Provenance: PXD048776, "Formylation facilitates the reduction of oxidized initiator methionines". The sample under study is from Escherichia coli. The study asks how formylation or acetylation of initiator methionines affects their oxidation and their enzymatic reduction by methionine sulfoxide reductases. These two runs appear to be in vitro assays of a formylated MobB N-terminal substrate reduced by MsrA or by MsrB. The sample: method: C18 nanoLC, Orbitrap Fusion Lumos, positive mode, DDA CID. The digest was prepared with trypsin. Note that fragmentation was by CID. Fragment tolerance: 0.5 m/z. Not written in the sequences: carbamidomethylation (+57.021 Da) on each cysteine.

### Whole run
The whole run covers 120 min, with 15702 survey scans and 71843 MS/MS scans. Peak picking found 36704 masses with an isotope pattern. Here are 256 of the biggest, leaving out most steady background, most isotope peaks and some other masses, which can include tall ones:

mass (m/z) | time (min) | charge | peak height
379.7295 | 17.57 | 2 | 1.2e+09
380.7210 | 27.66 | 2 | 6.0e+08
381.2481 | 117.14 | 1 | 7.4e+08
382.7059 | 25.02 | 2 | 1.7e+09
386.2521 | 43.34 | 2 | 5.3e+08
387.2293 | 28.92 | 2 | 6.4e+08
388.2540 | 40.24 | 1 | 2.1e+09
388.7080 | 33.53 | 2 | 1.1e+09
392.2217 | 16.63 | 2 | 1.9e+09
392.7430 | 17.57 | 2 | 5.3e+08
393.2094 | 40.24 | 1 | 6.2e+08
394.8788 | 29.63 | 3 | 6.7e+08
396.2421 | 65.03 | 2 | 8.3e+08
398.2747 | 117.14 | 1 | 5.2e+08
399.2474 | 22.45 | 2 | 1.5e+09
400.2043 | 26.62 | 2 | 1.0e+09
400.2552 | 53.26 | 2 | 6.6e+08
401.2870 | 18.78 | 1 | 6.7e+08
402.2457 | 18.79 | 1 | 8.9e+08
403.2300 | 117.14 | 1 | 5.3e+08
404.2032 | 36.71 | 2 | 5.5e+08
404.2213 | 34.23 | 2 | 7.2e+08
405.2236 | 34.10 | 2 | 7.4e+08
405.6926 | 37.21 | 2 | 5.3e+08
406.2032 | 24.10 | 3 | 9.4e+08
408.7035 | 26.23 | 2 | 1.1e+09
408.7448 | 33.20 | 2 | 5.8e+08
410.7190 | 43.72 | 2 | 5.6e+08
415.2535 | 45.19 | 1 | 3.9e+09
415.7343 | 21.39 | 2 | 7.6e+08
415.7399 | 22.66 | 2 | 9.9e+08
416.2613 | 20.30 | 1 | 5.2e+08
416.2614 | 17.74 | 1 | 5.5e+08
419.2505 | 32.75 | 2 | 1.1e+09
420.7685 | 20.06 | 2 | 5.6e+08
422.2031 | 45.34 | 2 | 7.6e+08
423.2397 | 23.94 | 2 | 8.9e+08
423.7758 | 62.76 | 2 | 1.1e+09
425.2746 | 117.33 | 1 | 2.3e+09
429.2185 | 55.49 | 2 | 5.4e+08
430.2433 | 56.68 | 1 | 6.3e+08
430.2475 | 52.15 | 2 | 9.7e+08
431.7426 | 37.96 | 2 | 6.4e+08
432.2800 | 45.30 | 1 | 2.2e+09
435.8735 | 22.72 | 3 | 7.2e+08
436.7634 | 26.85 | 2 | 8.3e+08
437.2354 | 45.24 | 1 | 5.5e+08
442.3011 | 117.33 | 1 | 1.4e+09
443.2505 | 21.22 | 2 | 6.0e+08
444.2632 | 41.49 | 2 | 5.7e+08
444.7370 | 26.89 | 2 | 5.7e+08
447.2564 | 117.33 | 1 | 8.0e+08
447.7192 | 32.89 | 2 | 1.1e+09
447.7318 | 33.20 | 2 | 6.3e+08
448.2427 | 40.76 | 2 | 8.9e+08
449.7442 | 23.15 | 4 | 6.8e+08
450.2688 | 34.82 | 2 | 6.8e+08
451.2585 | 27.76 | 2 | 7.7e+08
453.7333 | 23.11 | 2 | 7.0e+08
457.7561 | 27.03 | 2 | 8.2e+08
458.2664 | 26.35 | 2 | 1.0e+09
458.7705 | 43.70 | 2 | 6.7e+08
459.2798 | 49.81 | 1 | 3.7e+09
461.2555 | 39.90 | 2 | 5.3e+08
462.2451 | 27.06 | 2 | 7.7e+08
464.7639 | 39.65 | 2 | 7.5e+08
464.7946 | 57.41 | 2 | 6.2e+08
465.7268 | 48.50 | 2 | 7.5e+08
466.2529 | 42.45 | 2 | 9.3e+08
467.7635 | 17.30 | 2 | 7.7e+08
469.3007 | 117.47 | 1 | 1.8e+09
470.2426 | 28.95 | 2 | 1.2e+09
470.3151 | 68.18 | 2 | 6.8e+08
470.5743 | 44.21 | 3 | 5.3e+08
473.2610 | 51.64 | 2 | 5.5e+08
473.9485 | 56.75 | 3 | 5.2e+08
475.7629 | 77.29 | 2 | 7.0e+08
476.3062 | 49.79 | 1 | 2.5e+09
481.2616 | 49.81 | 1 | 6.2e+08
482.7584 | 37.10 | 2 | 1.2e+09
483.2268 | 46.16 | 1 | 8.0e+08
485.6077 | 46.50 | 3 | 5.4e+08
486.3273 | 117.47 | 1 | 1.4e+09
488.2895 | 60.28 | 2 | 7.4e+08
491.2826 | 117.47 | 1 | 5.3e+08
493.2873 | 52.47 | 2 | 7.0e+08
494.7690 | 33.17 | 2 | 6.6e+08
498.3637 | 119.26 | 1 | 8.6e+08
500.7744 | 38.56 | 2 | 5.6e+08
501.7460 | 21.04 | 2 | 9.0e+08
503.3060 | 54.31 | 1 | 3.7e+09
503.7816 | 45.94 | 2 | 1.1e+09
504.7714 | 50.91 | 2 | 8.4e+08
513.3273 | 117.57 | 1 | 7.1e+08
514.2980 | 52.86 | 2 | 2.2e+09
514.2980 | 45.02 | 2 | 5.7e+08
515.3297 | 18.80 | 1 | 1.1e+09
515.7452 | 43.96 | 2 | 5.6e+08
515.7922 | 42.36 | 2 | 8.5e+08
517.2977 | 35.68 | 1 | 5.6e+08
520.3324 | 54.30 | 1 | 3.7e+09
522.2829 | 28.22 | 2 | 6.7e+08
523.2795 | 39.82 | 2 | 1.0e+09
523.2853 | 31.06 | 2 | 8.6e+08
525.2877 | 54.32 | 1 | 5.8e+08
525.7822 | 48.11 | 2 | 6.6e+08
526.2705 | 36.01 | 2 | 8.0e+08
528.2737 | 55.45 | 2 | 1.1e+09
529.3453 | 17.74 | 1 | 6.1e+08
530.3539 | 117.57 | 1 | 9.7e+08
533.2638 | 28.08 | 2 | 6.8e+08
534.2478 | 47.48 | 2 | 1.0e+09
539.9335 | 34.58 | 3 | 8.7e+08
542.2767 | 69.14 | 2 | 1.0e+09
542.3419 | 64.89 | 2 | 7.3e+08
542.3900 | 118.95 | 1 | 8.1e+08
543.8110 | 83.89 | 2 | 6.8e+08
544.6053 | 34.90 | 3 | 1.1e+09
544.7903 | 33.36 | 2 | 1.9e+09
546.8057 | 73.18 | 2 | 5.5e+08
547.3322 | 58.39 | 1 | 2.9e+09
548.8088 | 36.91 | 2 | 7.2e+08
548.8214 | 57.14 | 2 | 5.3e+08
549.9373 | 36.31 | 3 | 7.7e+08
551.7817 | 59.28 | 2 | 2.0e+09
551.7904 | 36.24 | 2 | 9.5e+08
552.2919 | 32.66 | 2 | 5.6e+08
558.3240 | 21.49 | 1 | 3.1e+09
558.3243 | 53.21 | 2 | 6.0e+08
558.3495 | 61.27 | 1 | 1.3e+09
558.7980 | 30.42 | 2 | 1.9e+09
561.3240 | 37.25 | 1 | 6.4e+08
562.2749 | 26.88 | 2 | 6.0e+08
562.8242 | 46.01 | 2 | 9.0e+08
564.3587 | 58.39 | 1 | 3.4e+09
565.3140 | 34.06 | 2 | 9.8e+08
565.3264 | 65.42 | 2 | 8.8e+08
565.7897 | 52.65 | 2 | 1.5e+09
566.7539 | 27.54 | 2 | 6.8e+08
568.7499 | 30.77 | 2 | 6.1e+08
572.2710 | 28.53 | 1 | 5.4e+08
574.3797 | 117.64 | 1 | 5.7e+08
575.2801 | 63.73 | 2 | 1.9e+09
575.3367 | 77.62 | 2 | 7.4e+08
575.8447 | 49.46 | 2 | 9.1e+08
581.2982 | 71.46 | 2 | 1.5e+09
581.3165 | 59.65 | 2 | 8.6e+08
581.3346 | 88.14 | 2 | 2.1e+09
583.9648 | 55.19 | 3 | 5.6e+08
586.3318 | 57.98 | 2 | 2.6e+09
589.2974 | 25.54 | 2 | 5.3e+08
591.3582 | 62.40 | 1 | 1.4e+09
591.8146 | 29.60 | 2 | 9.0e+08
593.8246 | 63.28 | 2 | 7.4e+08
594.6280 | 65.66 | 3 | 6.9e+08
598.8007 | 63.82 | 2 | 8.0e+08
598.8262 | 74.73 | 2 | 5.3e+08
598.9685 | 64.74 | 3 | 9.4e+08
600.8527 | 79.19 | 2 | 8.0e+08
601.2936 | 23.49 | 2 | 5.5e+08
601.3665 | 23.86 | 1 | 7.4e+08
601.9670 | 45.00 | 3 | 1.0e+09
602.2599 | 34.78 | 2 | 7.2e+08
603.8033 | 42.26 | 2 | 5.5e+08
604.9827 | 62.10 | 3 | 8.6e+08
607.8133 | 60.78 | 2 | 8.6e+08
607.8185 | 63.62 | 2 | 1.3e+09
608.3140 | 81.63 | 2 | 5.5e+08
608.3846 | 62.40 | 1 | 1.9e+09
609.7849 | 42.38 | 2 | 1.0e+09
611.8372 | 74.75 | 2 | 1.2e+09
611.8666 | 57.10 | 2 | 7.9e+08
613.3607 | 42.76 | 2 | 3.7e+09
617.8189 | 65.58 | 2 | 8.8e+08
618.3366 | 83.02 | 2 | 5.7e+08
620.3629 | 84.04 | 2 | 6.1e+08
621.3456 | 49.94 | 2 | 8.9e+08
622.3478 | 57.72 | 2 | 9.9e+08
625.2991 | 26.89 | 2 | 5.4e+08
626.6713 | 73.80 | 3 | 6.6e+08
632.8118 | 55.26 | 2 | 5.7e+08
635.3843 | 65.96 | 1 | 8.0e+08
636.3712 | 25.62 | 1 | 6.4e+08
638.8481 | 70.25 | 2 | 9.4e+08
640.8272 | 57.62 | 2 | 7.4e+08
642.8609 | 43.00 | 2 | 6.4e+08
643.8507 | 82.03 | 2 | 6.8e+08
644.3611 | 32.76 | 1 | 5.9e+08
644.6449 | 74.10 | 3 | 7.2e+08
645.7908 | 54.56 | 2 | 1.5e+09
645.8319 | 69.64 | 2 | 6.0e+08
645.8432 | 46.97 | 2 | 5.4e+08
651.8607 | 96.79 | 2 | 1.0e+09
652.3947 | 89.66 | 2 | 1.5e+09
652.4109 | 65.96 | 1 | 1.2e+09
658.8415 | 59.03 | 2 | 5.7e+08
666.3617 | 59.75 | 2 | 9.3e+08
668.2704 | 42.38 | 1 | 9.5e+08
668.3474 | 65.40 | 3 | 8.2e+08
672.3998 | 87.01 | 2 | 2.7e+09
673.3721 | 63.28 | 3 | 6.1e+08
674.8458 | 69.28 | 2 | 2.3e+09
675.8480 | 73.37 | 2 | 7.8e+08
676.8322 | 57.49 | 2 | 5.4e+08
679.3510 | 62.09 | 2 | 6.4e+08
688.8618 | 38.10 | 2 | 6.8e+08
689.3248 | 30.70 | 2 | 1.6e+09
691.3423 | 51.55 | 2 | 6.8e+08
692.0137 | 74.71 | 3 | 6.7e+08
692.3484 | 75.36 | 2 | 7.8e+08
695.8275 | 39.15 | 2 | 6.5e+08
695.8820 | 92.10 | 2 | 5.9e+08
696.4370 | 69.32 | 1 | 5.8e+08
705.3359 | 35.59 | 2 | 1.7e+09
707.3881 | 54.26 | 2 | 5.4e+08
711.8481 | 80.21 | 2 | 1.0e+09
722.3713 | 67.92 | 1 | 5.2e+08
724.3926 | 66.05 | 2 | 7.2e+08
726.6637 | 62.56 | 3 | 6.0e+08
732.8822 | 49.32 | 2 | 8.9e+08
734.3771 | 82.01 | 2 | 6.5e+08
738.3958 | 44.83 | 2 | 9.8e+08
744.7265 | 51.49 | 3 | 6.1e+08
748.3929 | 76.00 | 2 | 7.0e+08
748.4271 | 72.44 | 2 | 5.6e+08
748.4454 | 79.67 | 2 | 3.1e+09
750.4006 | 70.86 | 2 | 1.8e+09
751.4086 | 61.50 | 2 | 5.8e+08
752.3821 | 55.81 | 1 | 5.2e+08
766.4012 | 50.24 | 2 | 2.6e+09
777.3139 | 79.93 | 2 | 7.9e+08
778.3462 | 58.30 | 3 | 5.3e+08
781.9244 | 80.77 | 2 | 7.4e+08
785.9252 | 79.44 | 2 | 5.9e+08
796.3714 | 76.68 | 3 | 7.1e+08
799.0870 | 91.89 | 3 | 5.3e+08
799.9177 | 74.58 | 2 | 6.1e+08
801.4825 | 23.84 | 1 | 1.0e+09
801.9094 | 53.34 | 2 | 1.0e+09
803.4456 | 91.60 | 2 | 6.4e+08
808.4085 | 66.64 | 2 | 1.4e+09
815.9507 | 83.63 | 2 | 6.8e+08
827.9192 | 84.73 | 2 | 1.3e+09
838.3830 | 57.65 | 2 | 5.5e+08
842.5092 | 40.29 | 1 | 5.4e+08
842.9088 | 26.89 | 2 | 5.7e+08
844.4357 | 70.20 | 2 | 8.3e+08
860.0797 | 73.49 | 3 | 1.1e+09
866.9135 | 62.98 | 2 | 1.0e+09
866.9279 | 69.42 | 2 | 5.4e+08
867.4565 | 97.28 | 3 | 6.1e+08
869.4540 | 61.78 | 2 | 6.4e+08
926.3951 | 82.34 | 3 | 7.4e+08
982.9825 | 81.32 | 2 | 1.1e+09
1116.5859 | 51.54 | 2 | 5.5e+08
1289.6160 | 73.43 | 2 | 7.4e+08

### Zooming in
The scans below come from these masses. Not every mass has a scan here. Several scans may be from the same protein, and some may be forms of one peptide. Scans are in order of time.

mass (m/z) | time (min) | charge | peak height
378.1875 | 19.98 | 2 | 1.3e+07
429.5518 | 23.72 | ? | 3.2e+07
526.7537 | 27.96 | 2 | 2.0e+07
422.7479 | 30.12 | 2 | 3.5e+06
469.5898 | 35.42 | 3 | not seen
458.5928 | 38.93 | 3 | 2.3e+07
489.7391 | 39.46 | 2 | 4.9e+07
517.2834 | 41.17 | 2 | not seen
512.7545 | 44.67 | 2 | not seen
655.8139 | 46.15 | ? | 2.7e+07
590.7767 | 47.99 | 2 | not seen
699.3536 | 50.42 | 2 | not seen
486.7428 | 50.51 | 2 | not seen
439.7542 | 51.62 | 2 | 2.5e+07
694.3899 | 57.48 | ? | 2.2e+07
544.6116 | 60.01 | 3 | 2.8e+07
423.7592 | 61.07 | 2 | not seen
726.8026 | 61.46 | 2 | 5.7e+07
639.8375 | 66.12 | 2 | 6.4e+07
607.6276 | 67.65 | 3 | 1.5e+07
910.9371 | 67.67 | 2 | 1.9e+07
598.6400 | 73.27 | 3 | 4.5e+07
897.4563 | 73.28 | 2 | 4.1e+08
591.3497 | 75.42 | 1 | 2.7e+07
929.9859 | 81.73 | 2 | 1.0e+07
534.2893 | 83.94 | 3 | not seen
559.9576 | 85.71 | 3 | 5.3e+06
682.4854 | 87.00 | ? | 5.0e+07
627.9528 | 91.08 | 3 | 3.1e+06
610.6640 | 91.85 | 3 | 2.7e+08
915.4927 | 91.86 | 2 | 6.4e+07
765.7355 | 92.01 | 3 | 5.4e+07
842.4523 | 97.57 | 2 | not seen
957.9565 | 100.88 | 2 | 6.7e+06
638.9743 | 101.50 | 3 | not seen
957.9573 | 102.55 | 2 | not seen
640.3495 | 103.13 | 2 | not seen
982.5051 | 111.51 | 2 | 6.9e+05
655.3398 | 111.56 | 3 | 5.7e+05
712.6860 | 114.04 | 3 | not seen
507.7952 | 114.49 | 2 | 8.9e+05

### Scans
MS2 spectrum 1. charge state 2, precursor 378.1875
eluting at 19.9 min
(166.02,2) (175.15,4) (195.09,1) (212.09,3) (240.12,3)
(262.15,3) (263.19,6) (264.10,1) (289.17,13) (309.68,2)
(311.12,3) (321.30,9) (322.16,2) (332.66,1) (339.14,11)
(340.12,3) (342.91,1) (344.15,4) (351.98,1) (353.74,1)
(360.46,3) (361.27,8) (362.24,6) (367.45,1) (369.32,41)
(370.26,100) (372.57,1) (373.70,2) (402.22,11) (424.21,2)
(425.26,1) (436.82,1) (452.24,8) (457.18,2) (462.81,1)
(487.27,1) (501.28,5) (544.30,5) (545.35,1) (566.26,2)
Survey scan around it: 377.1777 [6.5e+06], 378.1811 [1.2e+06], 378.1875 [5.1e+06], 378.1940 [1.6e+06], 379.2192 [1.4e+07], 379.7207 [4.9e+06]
Peak identities: 344.15 = y3; 457.18 = y4; 544.30 = y5; 321.30 = y6 2+; 212.09 = b2; 369.32 = precursor-H2O 2+; 545.35 = y5 isotope
Top hit: NPSISTH (60%); else other (40%)

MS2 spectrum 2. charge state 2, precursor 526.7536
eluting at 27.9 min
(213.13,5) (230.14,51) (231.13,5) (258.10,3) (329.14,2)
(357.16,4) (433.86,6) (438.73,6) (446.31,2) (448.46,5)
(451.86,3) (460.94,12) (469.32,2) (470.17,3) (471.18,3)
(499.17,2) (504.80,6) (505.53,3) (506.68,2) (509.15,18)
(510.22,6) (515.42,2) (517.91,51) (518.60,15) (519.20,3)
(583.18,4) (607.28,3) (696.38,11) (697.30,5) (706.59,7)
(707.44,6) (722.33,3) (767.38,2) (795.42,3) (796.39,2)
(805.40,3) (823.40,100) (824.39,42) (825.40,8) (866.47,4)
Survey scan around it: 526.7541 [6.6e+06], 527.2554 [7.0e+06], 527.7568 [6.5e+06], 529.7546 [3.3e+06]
Peak identities: 446.31 = y4; 583.18 = y5; 696.38 = y6; 866.47 = y8; 433.86 = y8 2+; 258.10 = b3; 357.16 = b4; 470.17 = b5; 607.28 = b6; 722.33 = b7; 823.40 = b8; 460.94 = b9 2+; 213.13 = y2-NH3; 805.40 = b8-H2O; 329.14 = a4; 230.14 = y2 or a3; 517.91 = precursor-H2O 2+; 518.60 = precursor-NH3 2+; 697.30 = y6 isotope; 824.39 = b8 isotope
Top hit: ADAVLHDTPN (99%)

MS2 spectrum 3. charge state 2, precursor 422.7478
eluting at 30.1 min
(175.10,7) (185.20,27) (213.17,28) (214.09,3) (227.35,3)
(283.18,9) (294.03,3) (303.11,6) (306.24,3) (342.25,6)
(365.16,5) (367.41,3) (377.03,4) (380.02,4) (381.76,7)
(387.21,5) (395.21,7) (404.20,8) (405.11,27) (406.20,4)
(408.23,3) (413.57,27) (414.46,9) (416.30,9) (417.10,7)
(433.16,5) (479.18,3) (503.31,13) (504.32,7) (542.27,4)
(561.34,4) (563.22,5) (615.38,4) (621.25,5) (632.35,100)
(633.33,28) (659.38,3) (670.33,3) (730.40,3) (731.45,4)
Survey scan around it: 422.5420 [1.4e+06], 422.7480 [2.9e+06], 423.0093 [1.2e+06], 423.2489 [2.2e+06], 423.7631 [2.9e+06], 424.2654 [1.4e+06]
Peak identities: 175.10 = y1; 303.11 = y2; 416.30 = y3; 503.31 = y4; 632.35 = y5; 731.45 = y6; 213.17 = b2; 342.25 = b3; 542.27 = b5; 670.33 = b6; 615.38 = y5-NH3; 185.20 = a2; 413.57 = precursor-H2O 2+; 633.33 = y5 isotope
Top hit: LVESLQR (99%)

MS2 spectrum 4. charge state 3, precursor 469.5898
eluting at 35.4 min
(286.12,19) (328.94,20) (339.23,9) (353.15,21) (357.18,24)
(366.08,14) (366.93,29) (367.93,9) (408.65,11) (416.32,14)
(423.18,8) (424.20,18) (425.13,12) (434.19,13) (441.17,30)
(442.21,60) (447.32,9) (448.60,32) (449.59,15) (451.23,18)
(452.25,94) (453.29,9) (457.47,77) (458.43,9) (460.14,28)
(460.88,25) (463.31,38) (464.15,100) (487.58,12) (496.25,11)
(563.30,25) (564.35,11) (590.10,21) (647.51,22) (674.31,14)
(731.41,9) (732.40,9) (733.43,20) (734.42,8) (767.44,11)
Peak identities: 416.32 = y4; 563.30 = y5; 733.43 = y7; 590.10 = y11 2+; 647.51 = y12 2+; 357.18 = b3; 674.31 = b6; 731.41 = b7; 366.08 = b7 2+; 423.18 = b8 2+; 496.25 = b9 2+; 564.35 = y5 isotope; 734.42 = y7 isotope
Top hit: LDKDTTGLM[+15.9949]VVAK (99%)

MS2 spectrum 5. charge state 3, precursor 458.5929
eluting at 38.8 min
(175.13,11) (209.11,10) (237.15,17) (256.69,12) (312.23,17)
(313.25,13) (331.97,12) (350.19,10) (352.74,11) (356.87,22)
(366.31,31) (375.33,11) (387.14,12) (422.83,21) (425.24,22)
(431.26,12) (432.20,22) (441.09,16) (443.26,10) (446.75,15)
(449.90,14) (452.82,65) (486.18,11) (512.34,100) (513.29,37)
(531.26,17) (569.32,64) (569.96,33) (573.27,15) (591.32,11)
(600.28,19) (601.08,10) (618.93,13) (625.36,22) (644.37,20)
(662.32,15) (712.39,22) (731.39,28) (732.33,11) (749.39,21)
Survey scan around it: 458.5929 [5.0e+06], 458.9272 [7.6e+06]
Peak identities: 175.13 = y1; 312.23 = y2; 425.24 = y3; 512.34 = y4; 256.69 = y4 2+; 625.36 = y5; 712.39 = y6; 356.87 = y6 2+; 569.32 = y11 2+; 618.93 = y12 2+; 237.15 = b2; 350.19 = b3; 591.32 = b6; 662.32 = b7; 331.97 = b7 2+; 749.39 = b8; 375.33 = b8 2+; 432.20 = b9 2+; 600.28 = b12 2+; 573.27 = b6-H2O; 644.37 = b7-H2O; 731.39 = b8-H2O; 366.31 = b8-H2O 2+; 422.83 = b9-H2O 2+; 209.11 = a2; 452.82 = precursor-H2O 3+; 513.29 = y4 isotope; 732.33 = b8-H2O isotope
Top hit: HVLPGSASLSLHR (99%)

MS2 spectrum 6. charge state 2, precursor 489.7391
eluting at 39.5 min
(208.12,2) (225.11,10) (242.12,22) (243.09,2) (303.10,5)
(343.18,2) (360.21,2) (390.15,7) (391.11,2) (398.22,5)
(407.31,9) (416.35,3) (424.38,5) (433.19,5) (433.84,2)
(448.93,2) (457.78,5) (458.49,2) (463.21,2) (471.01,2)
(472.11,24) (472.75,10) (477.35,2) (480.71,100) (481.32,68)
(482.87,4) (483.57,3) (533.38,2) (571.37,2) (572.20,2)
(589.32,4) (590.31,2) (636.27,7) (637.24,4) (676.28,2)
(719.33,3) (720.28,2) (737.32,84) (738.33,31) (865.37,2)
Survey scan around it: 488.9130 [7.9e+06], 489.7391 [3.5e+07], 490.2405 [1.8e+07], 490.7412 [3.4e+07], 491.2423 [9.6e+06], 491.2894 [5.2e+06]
Peak identities: 303.10 = y2; 390.15 = y3; 636.27 = y5; 737.32 = y6; 433.19 = y7 2+; 242.12 = b2; 343.18 = b3; 589.32 = b5; 676.28 = b6; 407.31 = b7 2+; 719.33 = y6-H2O; 225.11 = b2-NH3; 472.11 = b4-H2O; 480.71 = precursor-H2O 2+; 391.11 = y3 isotope; 590.31 = b5 isotope; 637.24 = y5 isotope; 738.33 = y6 isotope
Top hit: LQTM[+15.9949]VSHF (99%)

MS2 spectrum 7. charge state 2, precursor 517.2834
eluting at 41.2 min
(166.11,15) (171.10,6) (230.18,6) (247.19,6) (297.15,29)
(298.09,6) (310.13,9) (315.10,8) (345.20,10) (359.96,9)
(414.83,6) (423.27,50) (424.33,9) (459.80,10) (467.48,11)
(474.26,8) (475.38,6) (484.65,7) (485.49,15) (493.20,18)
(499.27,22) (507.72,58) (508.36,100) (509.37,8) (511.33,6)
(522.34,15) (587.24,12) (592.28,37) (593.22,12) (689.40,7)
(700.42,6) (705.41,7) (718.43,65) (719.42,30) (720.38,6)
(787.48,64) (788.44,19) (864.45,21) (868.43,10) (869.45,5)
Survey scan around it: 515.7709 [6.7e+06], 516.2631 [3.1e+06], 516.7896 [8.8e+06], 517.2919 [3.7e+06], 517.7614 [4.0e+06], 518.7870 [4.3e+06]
Peak identities: 345.20 = y3; 474.26 = y4; 587.24 = y5; 700.42 = y6; 787.48 = y7; 247.19 = b2; 689.40 = b6; 508.36 = precursor-H2O 2+; 788.44 = y7 isotope
Top hit: VM[+15.9949]SLLEPTK (99%)

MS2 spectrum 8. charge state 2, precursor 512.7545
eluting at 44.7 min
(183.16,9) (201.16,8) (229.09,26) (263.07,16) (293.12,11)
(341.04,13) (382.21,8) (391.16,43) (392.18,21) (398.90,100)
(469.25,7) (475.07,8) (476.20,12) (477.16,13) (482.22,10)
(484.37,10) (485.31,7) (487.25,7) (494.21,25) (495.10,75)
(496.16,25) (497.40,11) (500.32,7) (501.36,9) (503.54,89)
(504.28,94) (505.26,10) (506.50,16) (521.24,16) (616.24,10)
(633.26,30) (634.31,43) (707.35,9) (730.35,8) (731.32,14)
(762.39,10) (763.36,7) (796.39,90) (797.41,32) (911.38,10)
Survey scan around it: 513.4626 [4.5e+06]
Peak identities: 263.07 = y2; 391.16 = y3; 504.28 = y4; 633.26 = y5; 796.39 = y6; 398.90 = y6 2+; 911.38 = y7; 229.09 = b2; 392.18 = b3; 521.24 = b4; 634.31 = b5; 762.39 = b6; 487.25 = y4-NH3; 201.16 = a2; 616.24 = b5-H2O or y5-NH3; 503.54 = precursor-H2O 2+; 505.26 = y4 isotope; 797.41 = y6 isotope
Top hit: LDYELKPM[+15.9949] (99%)

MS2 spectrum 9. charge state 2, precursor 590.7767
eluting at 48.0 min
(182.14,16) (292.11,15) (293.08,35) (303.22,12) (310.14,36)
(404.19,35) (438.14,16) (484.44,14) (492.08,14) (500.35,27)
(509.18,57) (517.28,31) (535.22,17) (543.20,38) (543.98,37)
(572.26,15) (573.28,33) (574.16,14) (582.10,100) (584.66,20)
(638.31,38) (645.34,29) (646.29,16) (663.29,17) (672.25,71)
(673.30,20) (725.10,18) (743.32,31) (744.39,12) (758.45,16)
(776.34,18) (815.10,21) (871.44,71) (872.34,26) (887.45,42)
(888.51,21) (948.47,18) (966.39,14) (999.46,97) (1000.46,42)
Peak identities: 182.14 = y1; 310.14 = y2; 438.14 = y3; 509.18 = y4; 638.31 = y5; 543.20 = b6; 672.25 = b7; 743.32 = b8; 871.44 = b9; 999.46 = b10; 292.11 = y2-H2O; 293.08 = y2-NH3; 582.10 = precursor-H2O 2+; 673.30 = b7 isotope; 744.39 = b8 isotope; 872.34 = b9 isotope; 1000.46 = b10 isotope
Top hit: AVGDSLEAQQY (99%)

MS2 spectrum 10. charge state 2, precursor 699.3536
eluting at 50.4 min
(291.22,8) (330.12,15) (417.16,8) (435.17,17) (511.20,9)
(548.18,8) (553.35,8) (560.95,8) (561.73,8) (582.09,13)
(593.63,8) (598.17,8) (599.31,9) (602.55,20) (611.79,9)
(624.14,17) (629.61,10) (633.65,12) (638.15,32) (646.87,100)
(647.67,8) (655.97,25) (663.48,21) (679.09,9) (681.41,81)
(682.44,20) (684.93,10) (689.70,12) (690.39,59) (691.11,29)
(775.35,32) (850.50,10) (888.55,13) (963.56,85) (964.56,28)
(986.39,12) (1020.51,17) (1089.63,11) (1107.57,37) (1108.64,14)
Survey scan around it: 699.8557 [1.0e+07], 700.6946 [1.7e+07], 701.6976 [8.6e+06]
Peak identities: 291.22 = y3; 435.17 = y5; 548.18 = y6; 986.39 = y10; 593.63 = y12 2+; 850.50 = b8; 963.56 = b9; 1020.51 = b10; 1107.57 = b11; 646.87 = b13 2+; 417.16 = y5-H2O; 1089.63 = b11-H2O; 690.39 = precursor-H2O 2+; 964.56 = b9 isotope; 1108.64 = b11 isotope
Top hit: NPSISTHLLGSNAS (99%)

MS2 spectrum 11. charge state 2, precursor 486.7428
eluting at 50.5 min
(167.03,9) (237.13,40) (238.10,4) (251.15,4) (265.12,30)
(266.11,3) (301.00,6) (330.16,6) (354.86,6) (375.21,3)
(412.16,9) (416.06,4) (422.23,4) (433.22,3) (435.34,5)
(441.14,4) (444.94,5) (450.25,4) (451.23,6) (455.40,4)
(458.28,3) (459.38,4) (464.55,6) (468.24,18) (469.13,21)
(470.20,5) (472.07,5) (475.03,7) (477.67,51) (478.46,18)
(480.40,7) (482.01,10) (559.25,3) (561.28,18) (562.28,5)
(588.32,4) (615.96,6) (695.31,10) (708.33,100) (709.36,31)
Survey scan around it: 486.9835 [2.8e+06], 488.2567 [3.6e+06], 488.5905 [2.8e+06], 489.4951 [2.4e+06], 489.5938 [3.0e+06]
Peak identities: 375.21 = y3; 561.28 = y5; 708.33 = y6; 265.12 = b2; 412.16 = b3; 469.13 = b4; 451.23 = b4-H2O; 237.13 = a2; 441.14 = a4; 477.67 = precursor-H2O 2+; 470.20 = b4 isotope; 562.28 = y5 isotope; 709.36 = y6 isotope
Top hit: TYFGELSR (95%)

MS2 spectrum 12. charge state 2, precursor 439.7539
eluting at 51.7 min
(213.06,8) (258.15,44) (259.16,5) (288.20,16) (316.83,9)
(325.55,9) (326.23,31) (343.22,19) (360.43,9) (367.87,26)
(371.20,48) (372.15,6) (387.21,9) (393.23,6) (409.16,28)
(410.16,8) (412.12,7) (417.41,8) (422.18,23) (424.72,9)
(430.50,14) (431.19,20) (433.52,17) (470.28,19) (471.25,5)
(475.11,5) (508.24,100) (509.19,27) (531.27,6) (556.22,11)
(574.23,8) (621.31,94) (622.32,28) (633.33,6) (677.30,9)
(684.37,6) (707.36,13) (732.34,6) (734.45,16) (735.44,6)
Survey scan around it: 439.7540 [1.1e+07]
Peak identities: 409.16 = y3; 508.24 = y4; 621.31 = y5; 734.45 = y6; 367.87 = y6 2+; 258.15 = b3; 371.20 = b4; 470.28 = b5; 633.33 = b6; 732.34 = b7; 343.22 = a4; 372.15 = b4 isotope; 410.16 = y3 isotope; 471.25 = b5 isotope; 509.19 = y4 isotope; 622.32 = y5 isotope; 735.44 = y6 isotope
Top hit: SGLLVM[+31.9898]VK (90%)

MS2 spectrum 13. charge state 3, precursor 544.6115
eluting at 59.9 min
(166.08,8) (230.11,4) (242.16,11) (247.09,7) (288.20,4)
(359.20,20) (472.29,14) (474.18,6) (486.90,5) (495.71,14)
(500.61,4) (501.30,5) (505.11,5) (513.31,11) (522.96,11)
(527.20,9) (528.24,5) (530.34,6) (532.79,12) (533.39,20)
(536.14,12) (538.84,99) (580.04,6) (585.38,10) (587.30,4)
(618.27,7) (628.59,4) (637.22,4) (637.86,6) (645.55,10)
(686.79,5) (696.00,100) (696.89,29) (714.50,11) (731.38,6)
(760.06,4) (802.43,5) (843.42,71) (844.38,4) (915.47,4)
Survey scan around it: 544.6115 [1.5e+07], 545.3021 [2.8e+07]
Peak identities: 359.20 = y3; 587.30 = y5; 486.90 = y8 2+; 530.34 = y9 2+; 645.55 = y11 2+; 696.00 = y12 2+; 760.06 = y13 2+; 242.16 = b2; 686.79 = y12-H2O 2+; 538.84 = precursor-H2O 3+
Top hit: LQTMVSHFTIDPSR (99%)

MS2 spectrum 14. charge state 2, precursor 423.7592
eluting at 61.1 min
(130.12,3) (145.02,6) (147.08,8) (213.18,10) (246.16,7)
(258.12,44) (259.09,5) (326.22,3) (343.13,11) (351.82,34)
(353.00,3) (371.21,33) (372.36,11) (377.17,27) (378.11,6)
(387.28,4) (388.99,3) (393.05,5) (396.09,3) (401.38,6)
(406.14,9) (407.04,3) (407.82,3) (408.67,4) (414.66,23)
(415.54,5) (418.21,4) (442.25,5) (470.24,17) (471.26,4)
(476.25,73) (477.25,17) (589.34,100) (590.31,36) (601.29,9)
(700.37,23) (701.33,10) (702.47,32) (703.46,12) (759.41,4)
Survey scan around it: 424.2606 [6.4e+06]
Against scan 12, the neutral mass is about 31.99 Da lighter. Shared peaks include scan 12's b3, b4 and b5. Shifted by that mass: that scan's b6 to 601.29, b7 to 700.37, y3 to 377.17, y4 to 476.25, y5 to 589.34.
Peak identities: 147.08 = y1; 246.16 = y2; 377.17 = y3; 476.25 = y4; 589.34 = y5; 702.47 = y6; 351.82 = y6 2+; 759.41 = y7; 145.02 = b2; 258.12 = b3; 371.21 = b4; 470.24 = b5; 601.29 = b6; 700.37 = b7; 130.12 = y1-NH3; 442.25 = a5; 414.66 = precursor-H2O 2+; 372.36 = b4 isotope; 378.11 = y3 isotope; 471.26 = b5 isotope; 477.25 = y4 isotope; 590.31 = y5 isotope; 701.33 = b7 isotope; 703.46 = y6 isotope
Top hit: SGLLVMVK (99%)

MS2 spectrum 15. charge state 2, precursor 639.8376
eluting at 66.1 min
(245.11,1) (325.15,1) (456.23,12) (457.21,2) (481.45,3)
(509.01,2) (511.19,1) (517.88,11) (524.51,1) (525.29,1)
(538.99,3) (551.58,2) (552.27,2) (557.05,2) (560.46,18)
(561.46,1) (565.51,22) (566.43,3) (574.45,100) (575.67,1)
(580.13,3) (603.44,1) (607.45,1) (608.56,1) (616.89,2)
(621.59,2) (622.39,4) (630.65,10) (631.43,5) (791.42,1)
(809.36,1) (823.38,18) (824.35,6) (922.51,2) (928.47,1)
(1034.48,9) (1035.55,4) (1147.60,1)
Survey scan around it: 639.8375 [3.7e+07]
Peak identities: 456.23 = y4; 823.38 = b8; 1034.48 = b10; 517.88 = b10 2+; 1147.60 = b11; 574.45 = b11 2+; 565.51 = b11-H2O 2+; 630.65 = precursor-H2O 2+; 457.21 = y4 isotope; 824.35 = b8 isotope; 1035.55 = b10 isotope
Top hit: ADAVLHDTPNIL (99%)

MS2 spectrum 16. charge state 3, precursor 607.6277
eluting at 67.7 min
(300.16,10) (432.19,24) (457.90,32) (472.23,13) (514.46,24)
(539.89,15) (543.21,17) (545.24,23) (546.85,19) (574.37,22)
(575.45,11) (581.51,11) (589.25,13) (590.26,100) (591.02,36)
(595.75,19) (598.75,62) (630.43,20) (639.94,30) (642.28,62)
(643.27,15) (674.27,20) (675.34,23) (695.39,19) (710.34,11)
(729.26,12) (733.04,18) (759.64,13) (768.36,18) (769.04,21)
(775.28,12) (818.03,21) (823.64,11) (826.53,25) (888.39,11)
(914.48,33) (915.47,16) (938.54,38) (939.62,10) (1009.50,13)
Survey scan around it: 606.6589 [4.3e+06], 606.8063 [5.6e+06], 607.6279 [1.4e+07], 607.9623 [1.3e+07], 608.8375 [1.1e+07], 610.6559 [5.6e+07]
Peak identities: 432.19 = y3; 545.24 = y4; 674.27 = y5; 775.28 = y6; 888.39 = y7; 546.85 = y9 2+; 590.26 = y10 2+; 639.94 = y11 2+; 675.34 = y12 2+; 733.04 = y13 2+; 818.03 = y15 2+; 472.23 = b5; 543.21 = b6; 642.28 = b7; 729.26 = b8; 574.37 = b12 2+; 695.39 = b14 2+; 768.36 = y14 2+ or b9-H2O; 643.27 = b7 isotope
Top hit: GEVADAVSGM[+15.9949]LTELQER (99%)

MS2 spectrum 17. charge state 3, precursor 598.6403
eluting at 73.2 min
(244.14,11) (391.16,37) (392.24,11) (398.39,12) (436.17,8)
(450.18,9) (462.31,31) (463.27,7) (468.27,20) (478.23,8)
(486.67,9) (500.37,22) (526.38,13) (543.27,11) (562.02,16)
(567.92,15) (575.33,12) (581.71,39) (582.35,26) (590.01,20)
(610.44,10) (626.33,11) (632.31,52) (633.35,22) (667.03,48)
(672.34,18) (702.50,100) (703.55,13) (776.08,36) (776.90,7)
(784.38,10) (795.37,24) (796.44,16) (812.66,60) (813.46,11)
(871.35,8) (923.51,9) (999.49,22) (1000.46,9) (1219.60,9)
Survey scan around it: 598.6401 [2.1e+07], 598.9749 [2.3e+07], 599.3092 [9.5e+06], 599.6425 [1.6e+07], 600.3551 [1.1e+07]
Compared with scan 9, the neutral mass is about 613.36 Da heavier. Shared peaks include scan 9's b6, b7, b9 and b10. Shifted by that mass: scan 9's y1 to 795.37 (y7 here), y2 to 923.51 (y8 here).
Peak identities: 244.14 = y2; 391.16 = y3; 575.33 = y5; 632.31 = y6; 795.37 = y7; 398.39 = y7 2+; 923.51 = y8; 526.38 = y9 2+; 562.02 = y10 2+; 626.33 = y11 2+; 784.38 = y14 2+; 812.66 = y15 2+; 543.27 = b6; 672.34 = b7; 871.35 = b9; 436.17 = b9 2+; 999.49 = b10; 500.37 = b10 2+; 581.71 = b11 2+; 1219.60 = b12; 610.44 = b12 2+; 667.03 = b13 2+; 702.50 = b14 2+; 776.08 = b15 2+; 462.31 = y4 or y8 2+; 392.24 = y3 isotope; 633.35 = y6 isotope; 796.44 = y7 isotope; 1000.46 = b10 isotope
Top hit: AVGDSLEAQQYGIAFPK (99%)

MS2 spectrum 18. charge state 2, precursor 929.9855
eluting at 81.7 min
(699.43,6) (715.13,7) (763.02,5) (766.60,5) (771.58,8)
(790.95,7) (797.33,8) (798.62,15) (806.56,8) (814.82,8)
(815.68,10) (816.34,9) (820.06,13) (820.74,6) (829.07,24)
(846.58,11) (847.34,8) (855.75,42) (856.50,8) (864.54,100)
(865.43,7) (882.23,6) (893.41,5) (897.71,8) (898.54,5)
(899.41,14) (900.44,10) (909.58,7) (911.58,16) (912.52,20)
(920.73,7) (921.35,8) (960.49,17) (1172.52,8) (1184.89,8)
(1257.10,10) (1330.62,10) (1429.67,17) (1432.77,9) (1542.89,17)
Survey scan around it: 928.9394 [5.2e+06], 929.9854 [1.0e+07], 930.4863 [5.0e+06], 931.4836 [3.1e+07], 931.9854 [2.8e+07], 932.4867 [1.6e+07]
Peak identities: 899.41 = y9; 1432.77 = y15; 766.60 = y16 2+; 816.34 = y17 2+; 846.58 = b9; 960.49 = b10; 1172.52 = b12; 1330.62 = b14; 1429.67 = b15; 1542.89 = b16; 829.07 = b17 2+; 864.54 = b18 2+; 771.58 = b8-H2O; 855.75 = b18-H2O 2+; 900.44 = y9 isotope
Top hit: DLVVHPGAGNPDGTVLNAL (99%)

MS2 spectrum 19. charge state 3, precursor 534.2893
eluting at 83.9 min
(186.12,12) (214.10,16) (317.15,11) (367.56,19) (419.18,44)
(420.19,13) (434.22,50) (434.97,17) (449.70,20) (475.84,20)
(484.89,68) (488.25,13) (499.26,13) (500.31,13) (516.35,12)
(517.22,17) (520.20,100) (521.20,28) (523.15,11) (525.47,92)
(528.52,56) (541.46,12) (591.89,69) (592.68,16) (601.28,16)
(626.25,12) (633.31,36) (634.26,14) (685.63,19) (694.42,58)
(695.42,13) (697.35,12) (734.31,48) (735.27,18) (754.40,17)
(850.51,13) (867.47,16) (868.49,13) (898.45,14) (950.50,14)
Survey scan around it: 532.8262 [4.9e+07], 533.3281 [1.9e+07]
Peak identities: 419.18 = y3; 520.20 = y4; 633.31 = y5; 317.15 = y5 2+; 734.31 = y6; 488.25 = y9 2+; 694.42 = y13 2+; 214.10 = b2; 626.25 = b6; 697.35 = b7; 754.40 = b8; 867.47 = b9; 434.22 = b9 2+; 484.89 = b10 2+; 541.46 = b11 2+; 591.89 = b12 2+; 950.50 = b10-H2O; 475.84 = b10-H2O 2+; 186.12 = a2; 528.52 = precursor-H2O 3+; 420.19 = y3 isotope; 521.20 = y4 isotope; 634.26 = y5 isotope; 735.27 = y6 isotope
Top hit: NVDLALAGITITDER (99%)

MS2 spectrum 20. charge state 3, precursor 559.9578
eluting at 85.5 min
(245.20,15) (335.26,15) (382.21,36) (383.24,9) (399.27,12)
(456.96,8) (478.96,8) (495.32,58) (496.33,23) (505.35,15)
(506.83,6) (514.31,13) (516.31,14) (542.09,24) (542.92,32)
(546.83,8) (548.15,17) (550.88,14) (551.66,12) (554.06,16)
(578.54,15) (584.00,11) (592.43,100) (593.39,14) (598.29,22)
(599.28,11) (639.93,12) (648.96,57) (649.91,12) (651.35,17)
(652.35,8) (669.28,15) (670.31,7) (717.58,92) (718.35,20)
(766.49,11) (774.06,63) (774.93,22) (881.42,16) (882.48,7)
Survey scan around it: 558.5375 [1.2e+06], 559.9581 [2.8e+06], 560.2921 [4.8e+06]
Peak identities: 245.20 = y2; 382.21 = y3; 495.32 = y4; 651.35 = y6; 766.49 = y7; 881.42 = y8; 598.29 = b5; 669.28 = b6; 335.26 = b6 2+; 399.27 = b7 2+; 456.96 = b8 2+; 514.31 = b9 2+; 542.92 = b10 2+; 592.43 = b11 2+; 648.96 = b12 2+; 717.58 = b13 2+; 774.06 = b14 2+; 639.93 = b12-H2O 2+; 505.35 = y9 2+ or b9-H2O 2+; 554.06 = precursor-H2O 3+; 383.24 = y3 isotope; 496.33 = y4 isotope; 599.28 = b5 isotope; 652.35 = y6 isotope; 670.31 = b6 isotope; 882.48 = y8 isotope
Top hit: HAEFLAQDDGVIHLL (99%)

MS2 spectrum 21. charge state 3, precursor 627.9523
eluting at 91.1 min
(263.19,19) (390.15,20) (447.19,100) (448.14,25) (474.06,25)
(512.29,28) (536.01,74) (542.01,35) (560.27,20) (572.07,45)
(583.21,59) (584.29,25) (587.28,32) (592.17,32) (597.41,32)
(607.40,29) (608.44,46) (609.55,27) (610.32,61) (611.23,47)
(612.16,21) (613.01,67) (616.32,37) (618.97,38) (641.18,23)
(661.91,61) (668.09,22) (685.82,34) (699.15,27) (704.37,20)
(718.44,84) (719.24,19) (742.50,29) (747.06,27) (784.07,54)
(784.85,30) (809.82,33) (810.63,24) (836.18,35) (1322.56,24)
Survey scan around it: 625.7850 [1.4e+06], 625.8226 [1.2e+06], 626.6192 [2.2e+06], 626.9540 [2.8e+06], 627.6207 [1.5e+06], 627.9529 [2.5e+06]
Peak identities: 390.15 = y3; 447.19 = y4; 560.27 = y5; 836.18 = y7; 536.01 = y9 2+; 583.21 = b5; 597.41 = b10 2+; 1322.56 = b11; 661.91 = b11 2+; 718.44 = b12 2+; 747.06 = b13 2+; 641.18 = y11-H2O 2+; 448.14 = y4 isotope; 584.29 = b5 isotope
Top hit: [-17.0265]-QFPNIDNAYM[+15.9949]ELGTNR (90%)

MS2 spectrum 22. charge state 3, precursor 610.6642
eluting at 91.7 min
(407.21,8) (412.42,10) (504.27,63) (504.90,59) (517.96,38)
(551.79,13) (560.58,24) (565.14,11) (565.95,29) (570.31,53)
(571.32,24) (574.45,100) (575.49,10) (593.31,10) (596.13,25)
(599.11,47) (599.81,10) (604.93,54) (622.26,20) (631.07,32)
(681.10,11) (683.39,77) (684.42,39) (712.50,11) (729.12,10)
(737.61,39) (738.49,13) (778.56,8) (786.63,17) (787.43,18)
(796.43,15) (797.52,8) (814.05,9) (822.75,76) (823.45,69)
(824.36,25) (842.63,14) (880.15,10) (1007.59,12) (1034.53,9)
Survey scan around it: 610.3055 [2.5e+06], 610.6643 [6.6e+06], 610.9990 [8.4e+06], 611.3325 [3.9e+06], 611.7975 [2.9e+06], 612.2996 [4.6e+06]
Against scan 15, the neutral mass is about 551.31 Da heavier. Recurring here: scan 15's b8, b10, b10 2+ and b11 2+. Moved by the same mass: that scan's y4 to 1007.59 (y8 here).
Peak identities: 407.21 = y3; 570.31 = y4; 683.39 = y5; 796.43 = y6; 1007.59 = y8; 504.27 = y8 2+; 681.10 = y11 2+; 737.61 = y12 2+; 787.43 = y13 2+; 822.75 = y14 2+; 880.15 = y15 2+; 823.45 = b8; 412.42 = b8 2+; 1034.53 = b10; 517.96 = b10 2+; 574.45 = b11 2+; 631.07 = b12 2+; 712.50 = b13 2+; 842.63 = b15 2+; 604.93 = precursor-H2O 3+; 571.32 = y4 isotope; 684.42 = y5 isotope; 797.52 = y6 isotope; 824.36 = b8 isotope
Top hit: ADAVLHDTPNILYFIK (99%)

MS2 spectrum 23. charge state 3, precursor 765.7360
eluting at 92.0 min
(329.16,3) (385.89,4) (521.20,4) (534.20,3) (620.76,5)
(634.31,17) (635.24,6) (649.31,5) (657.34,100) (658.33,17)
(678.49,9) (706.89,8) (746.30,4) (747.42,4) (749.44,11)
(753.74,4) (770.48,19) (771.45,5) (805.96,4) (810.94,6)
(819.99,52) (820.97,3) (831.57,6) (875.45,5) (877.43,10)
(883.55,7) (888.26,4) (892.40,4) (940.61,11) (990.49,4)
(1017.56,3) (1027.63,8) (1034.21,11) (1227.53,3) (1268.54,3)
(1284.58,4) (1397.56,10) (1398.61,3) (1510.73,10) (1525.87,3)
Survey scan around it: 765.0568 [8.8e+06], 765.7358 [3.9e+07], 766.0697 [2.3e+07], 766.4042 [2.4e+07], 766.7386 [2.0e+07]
Compared with scan 8, this peptide measures about 1270.69 Da heavier. Shared peaks include that scan's b4 and b5. Shifted by that mass, divided by the ion's charge: scan 8's y6 2+ to 1034.21 (y18 2+ here).
Peak identities: 657.34 = y6; 329.16 = y6 2+; 770.48 = y7; 385.89 = y7 2+; 883.55 = y8; 940.61 = y9; 1027.63 = y10; 831.57 = y15 2+; 888.26 = y16 2+; 1034.21 = y18 2+; 521.20 = b4; 634.31 = b5; 1268.54 = b10; 678.49 = b11 2+; 706.89 = b12 2+; 1525.87 = b13; 819.99 = b14 2+; 810.94 = b14-H2O 2+; 635.24 = b5 isotope; 658.33 = y6 isotope; 771.45 = y7 isotope
Top hit: LDYELKPM[+15.9949]DFSGIIPALQTK (90%)

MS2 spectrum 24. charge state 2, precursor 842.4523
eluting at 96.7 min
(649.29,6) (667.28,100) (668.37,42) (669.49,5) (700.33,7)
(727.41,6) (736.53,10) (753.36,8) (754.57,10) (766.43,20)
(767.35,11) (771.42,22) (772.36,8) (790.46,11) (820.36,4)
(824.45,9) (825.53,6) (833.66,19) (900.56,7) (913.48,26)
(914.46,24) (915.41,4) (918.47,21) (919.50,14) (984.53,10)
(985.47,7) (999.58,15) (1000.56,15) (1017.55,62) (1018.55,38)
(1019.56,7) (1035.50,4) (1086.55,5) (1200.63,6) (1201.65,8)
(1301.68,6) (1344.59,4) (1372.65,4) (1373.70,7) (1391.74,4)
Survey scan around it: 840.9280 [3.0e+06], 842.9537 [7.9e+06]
Peak identities: 667.28 = y5; 766.43 = y6; 913.48 = y7; 984.53 = y8; 1200.63 = y10; 1301.68 = y11; 736.53 = y13 2+; 700.33 = b7; 771.42 = b8; 918.47 = b9; 1017.55 = b10; 649.29 = y5-H2O; 727.41 = y13-H2O 2+; 753.36 = b8-H2O; 900.56 = b9-H2O; 999.58 = b10-H2O; 1373.70 = b13-NH3; 1086.55 = a11; 833.66 = precursor-H2O 2+; 668.37 = y5 isotope; 767.35 = y6 isotope; 772.36 = b8 isotope; 919.50 = b9 isotope; 985.47 = y8 isotope; 1018.55 = b10 isotope
Top hit: LVVATDTAFVPFEFK (99%)

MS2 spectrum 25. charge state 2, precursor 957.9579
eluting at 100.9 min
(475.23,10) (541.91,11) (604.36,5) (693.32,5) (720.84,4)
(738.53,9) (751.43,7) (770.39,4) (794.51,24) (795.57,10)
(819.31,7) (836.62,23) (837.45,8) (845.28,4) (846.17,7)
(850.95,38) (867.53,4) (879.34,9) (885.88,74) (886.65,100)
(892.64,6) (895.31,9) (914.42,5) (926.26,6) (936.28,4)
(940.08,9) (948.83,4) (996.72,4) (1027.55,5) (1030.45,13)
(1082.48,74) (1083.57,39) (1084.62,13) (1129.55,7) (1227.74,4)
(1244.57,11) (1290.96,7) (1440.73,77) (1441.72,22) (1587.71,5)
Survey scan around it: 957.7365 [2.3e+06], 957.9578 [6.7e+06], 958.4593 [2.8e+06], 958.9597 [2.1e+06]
Peak identities: 1030.45 = y8; 1129.55 = y9; 1244.57 = y10; 1440.73 = y12; 720.84 = y12 2+; 1587.71 = y13; 794.51 = y13 2+; 850.95 = y14 2+; 475.23 = b4; 867.53 = b8-H2O; 1441.72 = y12 isotope
Top hit: TIIM[+15.9949]PVDVFEM[+31.9898]ELSDK (40%); else other (60%)

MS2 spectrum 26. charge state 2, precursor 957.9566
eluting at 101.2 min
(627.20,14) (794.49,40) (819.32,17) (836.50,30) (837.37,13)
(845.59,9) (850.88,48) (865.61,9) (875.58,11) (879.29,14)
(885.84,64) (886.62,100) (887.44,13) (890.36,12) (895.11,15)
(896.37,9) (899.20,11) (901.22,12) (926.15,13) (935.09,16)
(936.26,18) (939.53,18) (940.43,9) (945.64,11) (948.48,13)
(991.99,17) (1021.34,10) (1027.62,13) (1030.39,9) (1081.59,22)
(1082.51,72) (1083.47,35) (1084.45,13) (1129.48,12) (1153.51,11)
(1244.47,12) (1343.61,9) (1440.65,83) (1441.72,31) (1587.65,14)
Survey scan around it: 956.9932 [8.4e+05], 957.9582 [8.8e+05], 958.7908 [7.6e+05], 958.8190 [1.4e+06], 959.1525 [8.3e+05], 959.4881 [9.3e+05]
Peak identities: 1030.39 = y8; 1129.48 = y9; 1244.47 = y10; 1343.61 = y11; 1440.65 = y12; 1587.65 = y13; 794.49 = y13 2+; 850.88 = y14 2+; 1441.72 = y12 isotope
Top hit: TIIM[+15.9949]PVDVFEM[+31.9898]ELSDK (40%); else other (60%)

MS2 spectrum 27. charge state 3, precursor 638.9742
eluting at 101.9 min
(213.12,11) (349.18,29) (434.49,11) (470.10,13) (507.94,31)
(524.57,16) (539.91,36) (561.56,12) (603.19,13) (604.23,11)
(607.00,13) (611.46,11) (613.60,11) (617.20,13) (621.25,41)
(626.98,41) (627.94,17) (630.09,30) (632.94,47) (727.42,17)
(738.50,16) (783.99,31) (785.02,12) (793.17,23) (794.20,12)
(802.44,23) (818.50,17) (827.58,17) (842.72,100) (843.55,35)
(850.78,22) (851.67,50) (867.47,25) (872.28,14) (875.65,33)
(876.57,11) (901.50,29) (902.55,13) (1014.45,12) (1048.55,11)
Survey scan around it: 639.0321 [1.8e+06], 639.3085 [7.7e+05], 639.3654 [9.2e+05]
Peak identities: 349.18 = y3; 738.50 = y6; 867.47 = y7; 434.49 = y7 2+; 1014.45 = y8; 507.94 = y8 2+; 850.78 = y14 2+; 802.44 = b7; 901.50 = b8; 1048.55 = b9; 727.42 = b12 2+; 783.99 = b13 2+; 827.58 = b14 2+; 818.50 = b14-H2O 2+; 632.94 = precursor-H2O 3+; 902.55 = b8 isotope
Top hit: TIIM[+31.9898]PVDVFEM[+15.9949]ELSDK (40%); else other (60%)

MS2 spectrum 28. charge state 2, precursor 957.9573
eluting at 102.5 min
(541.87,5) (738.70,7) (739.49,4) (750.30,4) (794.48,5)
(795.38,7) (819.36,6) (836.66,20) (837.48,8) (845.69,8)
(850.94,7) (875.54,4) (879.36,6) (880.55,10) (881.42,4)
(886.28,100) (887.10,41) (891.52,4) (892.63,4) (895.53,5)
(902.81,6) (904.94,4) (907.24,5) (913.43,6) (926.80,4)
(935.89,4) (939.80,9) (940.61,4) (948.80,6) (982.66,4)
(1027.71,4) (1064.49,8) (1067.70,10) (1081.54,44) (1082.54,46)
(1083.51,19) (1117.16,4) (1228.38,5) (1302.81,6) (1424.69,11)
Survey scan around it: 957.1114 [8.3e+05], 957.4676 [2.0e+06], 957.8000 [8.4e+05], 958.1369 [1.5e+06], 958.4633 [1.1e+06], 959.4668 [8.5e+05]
Peak identities: 1424.69 = y12; 794.48 = y13 2+; 850.94 = y14 2+
Top hit: TIIM[+31.9898]PVDVFEM[+15.9949]ELSDK (35%); else other (65%)

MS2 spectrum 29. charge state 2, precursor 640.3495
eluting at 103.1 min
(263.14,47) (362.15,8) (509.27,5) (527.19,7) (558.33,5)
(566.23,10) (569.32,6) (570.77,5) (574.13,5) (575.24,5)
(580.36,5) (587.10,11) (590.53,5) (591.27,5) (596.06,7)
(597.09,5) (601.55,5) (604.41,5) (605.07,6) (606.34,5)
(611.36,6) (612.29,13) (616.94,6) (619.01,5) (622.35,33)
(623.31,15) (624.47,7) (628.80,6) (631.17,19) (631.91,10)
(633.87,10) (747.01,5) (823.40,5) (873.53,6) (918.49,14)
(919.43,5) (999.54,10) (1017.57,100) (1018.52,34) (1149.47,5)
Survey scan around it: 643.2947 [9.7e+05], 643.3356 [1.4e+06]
Against scan 24, the neutral mass is about 404.21 Da lighter. Recurring here: scan 24's b9 and b10. Shifted by that mass: scan 24's y5 to 263.14 (y2 here), y6 to 362.15 (y3 here), y7 to 509.27 (y4 here), y8 to 580.36 (y5 here).
Peak identities: 263.14 = y2; 362.15 = y3; 509.27 = y4; 580.36 = y5; 918.49 = b9; 1017.57 = b10; 999.54 = b10-H2O; 631.17 = precursor-H2O 2+; 919.43 = b9 isotope; 1018.52 = b10 isotope
Top hit: LVVATDTAFVPF (85%); else other (15%)

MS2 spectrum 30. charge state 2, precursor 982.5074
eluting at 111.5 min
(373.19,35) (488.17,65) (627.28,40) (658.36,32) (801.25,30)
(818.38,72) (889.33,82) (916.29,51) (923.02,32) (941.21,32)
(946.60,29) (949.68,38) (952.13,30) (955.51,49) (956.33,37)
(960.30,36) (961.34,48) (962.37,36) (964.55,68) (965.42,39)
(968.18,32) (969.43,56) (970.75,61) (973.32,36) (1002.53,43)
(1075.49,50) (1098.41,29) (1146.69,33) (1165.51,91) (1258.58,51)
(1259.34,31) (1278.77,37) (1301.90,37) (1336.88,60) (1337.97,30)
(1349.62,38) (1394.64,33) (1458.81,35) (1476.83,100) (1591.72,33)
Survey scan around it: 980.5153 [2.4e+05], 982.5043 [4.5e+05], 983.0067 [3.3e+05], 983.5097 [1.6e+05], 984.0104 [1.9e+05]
Peak identities: 373.19 = y3; 488.17 = y4; 658.36 = y6; 818.38 = y7; 889.33 = y8; 1002.53 = y9; 1165.51 = y10; 1278.77 = y11; 1349.62 = y12; 946.60 = y17 2+; 1075.49 = b10; 1146.69 = b11; 1476.83 = b14; 1591.72 = b15; 973.32 = precursor-H2O 2+
Top hit: ATLDTLALYLACGIDPEK (99%)

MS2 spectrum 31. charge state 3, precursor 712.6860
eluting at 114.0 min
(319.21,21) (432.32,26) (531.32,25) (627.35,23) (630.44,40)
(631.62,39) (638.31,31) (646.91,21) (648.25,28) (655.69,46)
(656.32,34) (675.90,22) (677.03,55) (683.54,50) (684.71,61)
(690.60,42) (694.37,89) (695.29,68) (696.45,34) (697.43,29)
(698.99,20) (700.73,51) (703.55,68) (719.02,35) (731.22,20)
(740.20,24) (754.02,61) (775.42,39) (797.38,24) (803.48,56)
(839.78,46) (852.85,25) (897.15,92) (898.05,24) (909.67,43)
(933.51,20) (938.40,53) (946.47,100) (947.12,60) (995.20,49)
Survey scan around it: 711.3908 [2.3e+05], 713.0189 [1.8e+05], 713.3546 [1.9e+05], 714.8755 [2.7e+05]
Peak identities: 319.21 = y3; 432.32 = y4; 531.32 = y5; 630.44 = y6; 683.54 = y13 2+; 719.02 = y14 2+; 775.42 = y15 2+; 839.78 = y16 2+; 897.15 = y17 2+; 946.47 = y18 2+; 646.91 = b12 2+; 754.02 = b14 2+; 803.48 = b15 2+; 852.85 = b16 2+; 909.67 = b17 2+; 938.40 = b18 2+
Top hit: DEVNELAEELGADVVVIGSR and a sodium ion in place of a proton (+21.982 Da), position not fixed by the fragments (90%)

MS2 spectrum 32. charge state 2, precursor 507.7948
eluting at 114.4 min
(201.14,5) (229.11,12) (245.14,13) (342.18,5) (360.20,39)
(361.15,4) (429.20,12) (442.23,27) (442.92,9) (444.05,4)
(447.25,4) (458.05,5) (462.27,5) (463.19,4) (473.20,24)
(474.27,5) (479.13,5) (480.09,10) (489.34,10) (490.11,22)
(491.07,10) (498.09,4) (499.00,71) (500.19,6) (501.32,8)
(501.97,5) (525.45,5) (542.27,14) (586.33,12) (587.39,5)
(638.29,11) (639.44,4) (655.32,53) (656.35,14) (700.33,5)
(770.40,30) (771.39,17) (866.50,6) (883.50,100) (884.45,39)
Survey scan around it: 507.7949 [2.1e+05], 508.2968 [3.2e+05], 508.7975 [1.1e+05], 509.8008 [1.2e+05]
Peak identities: 245.14 = y2; 360.20 = y3; 473.20 = y4; 586.33 = y5; 700.33 = y6; 429.20 = b5; 542.27 = b6; 655.32 = b7; 770.40 = b8; 883.50 = b9; 342.18 = y3-H2O; 638.29 = b7-NH3; 866.50 = b9-NH3; 499.00 = precursor-H2O 2+; 361.15 = y3 isotope; 474.27 = y4 isotope; 587.39 = y5 isotope; 639.44 = b7-NH3 isotope; 656.35 = b7 isotope; 771.39 = b8 isotope; 884.45 = b9 isotope
Top hit: AGVSNLLDIL (99%)

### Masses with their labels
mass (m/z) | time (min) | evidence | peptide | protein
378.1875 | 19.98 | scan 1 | NPSISTH (uncertain) | uspG, if the peptide is right
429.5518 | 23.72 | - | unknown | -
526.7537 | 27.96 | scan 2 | ADAVLHDTPN | glnH
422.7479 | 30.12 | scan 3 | LVESLQR | rluD
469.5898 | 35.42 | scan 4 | LDKDTTGLM[+15.9949]VVAK | rluD
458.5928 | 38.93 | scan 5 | HVLPGSASLSLHR | uspG
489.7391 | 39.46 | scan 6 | LQTM[+15.9949]VSHF | uspG
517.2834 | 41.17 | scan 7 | VM[+15.9949]SLLEPTK | trpS
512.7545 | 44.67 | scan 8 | LDYELKPM[+15.9949] | glnH
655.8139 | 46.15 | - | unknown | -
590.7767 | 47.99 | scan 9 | AVGDSLEAQQY | glnH
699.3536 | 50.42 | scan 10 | NPSISTHLLGSNAS | uspG
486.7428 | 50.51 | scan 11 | TYFGELSR | trpS
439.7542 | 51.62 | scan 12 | SGLLVM[+31.9898]VK | glnH
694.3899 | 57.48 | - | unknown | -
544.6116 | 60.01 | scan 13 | LQTMVSHFTIDPSR | uspG
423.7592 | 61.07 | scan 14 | SGLLVMVK | glnH
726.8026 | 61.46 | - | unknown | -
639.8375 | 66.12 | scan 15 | ADAVLHDTPNIL | glnH
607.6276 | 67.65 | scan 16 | GEVADAVSGM[+15.9949]LTELQER | trpS
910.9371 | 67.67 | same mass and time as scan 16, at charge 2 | GEVADAVSGM[+15.9949]LTELQER | trpS
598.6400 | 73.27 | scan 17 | AVGDSLEAQQYGIAFPK | glnH
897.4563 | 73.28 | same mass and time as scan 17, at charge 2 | AVGDSLEAQQYGIAFPK | glnH
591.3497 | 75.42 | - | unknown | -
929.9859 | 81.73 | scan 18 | DLVVHPGAGNPDGTVLNAL | rluD
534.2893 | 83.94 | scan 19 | NVDLALAGITITDER | glnH
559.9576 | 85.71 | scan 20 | HAEFLAQDDGVIHLL | uspG
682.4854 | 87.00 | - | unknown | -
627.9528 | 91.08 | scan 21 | [-17.0265]-QFPNIDNAYM[+15.9949]ELGTNR | glnH
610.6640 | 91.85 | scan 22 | ADAVLHDTPNILYFIK | glnH
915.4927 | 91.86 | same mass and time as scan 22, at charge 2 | ADAVLHDTPNILYFIK | glnH
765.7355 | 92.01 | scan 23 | LDYELKPM[+15.9949]DFSGIIPALQTK | glnH
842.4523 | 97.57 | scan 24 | LVVATDTAFVPFEFK | glnH
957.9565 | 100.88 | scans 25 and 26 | TIIM[+15.9949]PVDVFEM[+31.9898]ELSDK (only a guess) | uspG, if the peptide is right
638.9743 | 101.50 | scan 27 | TIIM[+31.9898]PVDVFEM[+15.9949]ELSDK (only a guess) | uspG, if the peptide is right
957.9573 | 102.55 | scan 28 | TIIM[+31.9898]PVDVFEM[+15.9949]ELSDK (only a guess) | uspG, if the peptide is right
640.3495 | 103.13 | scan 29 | LVVATDTAFVPF | glnH
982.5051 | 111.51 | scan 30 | ATLDTLALYLACGIDPEK | trpS
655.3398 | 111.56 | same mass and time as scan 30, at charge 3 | ATLDTLALYLACGIDPEK | trpS
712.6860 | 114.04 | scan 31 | DEVNELAEELGADVVVIGSR plus a sodium ion in place of a proton (+21.982 Da), site not determined | uspG
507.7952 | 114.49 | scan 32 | AGVSNLLDIL | trpS

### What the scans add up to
- Scans 2, 8, 9, 12, 14, 15, 17, 19, 21, 22, 23, 24 and 29: 12 peptides of Glutamine-binding periplasmic protein (glnH, P0AEQ5). These scans cover residues 27-41, 63-97, 110-117, 157-188 and 197-213 of its 248 residues.
- Scans 3, 4 and 18: 3 peptides of Ribosomal large subunit pseudouridine synthase D (rluD, Q8X9F0). These scans cover residues 101-119, 138-150 and 158-164 of its 326 residues.
- Scans 5, 6, 10, 13, 20 and 31: 6 peptides of Universal stress protein UP12 (uspG, P39177). These scans cover residues 23-50, 70-83 and 95-128 of its 142 residues. Scans 1, 25, 26, 27 and 28 may belong here too.
- Scans 7, 11, 16, 30 and 32: 5 peptides of Tryptophan--tRNA ligase (trpS, P00954). These scans cover residues 59-76, 99-106, 186-194, 241-250 and 275-291 of its 334 residues.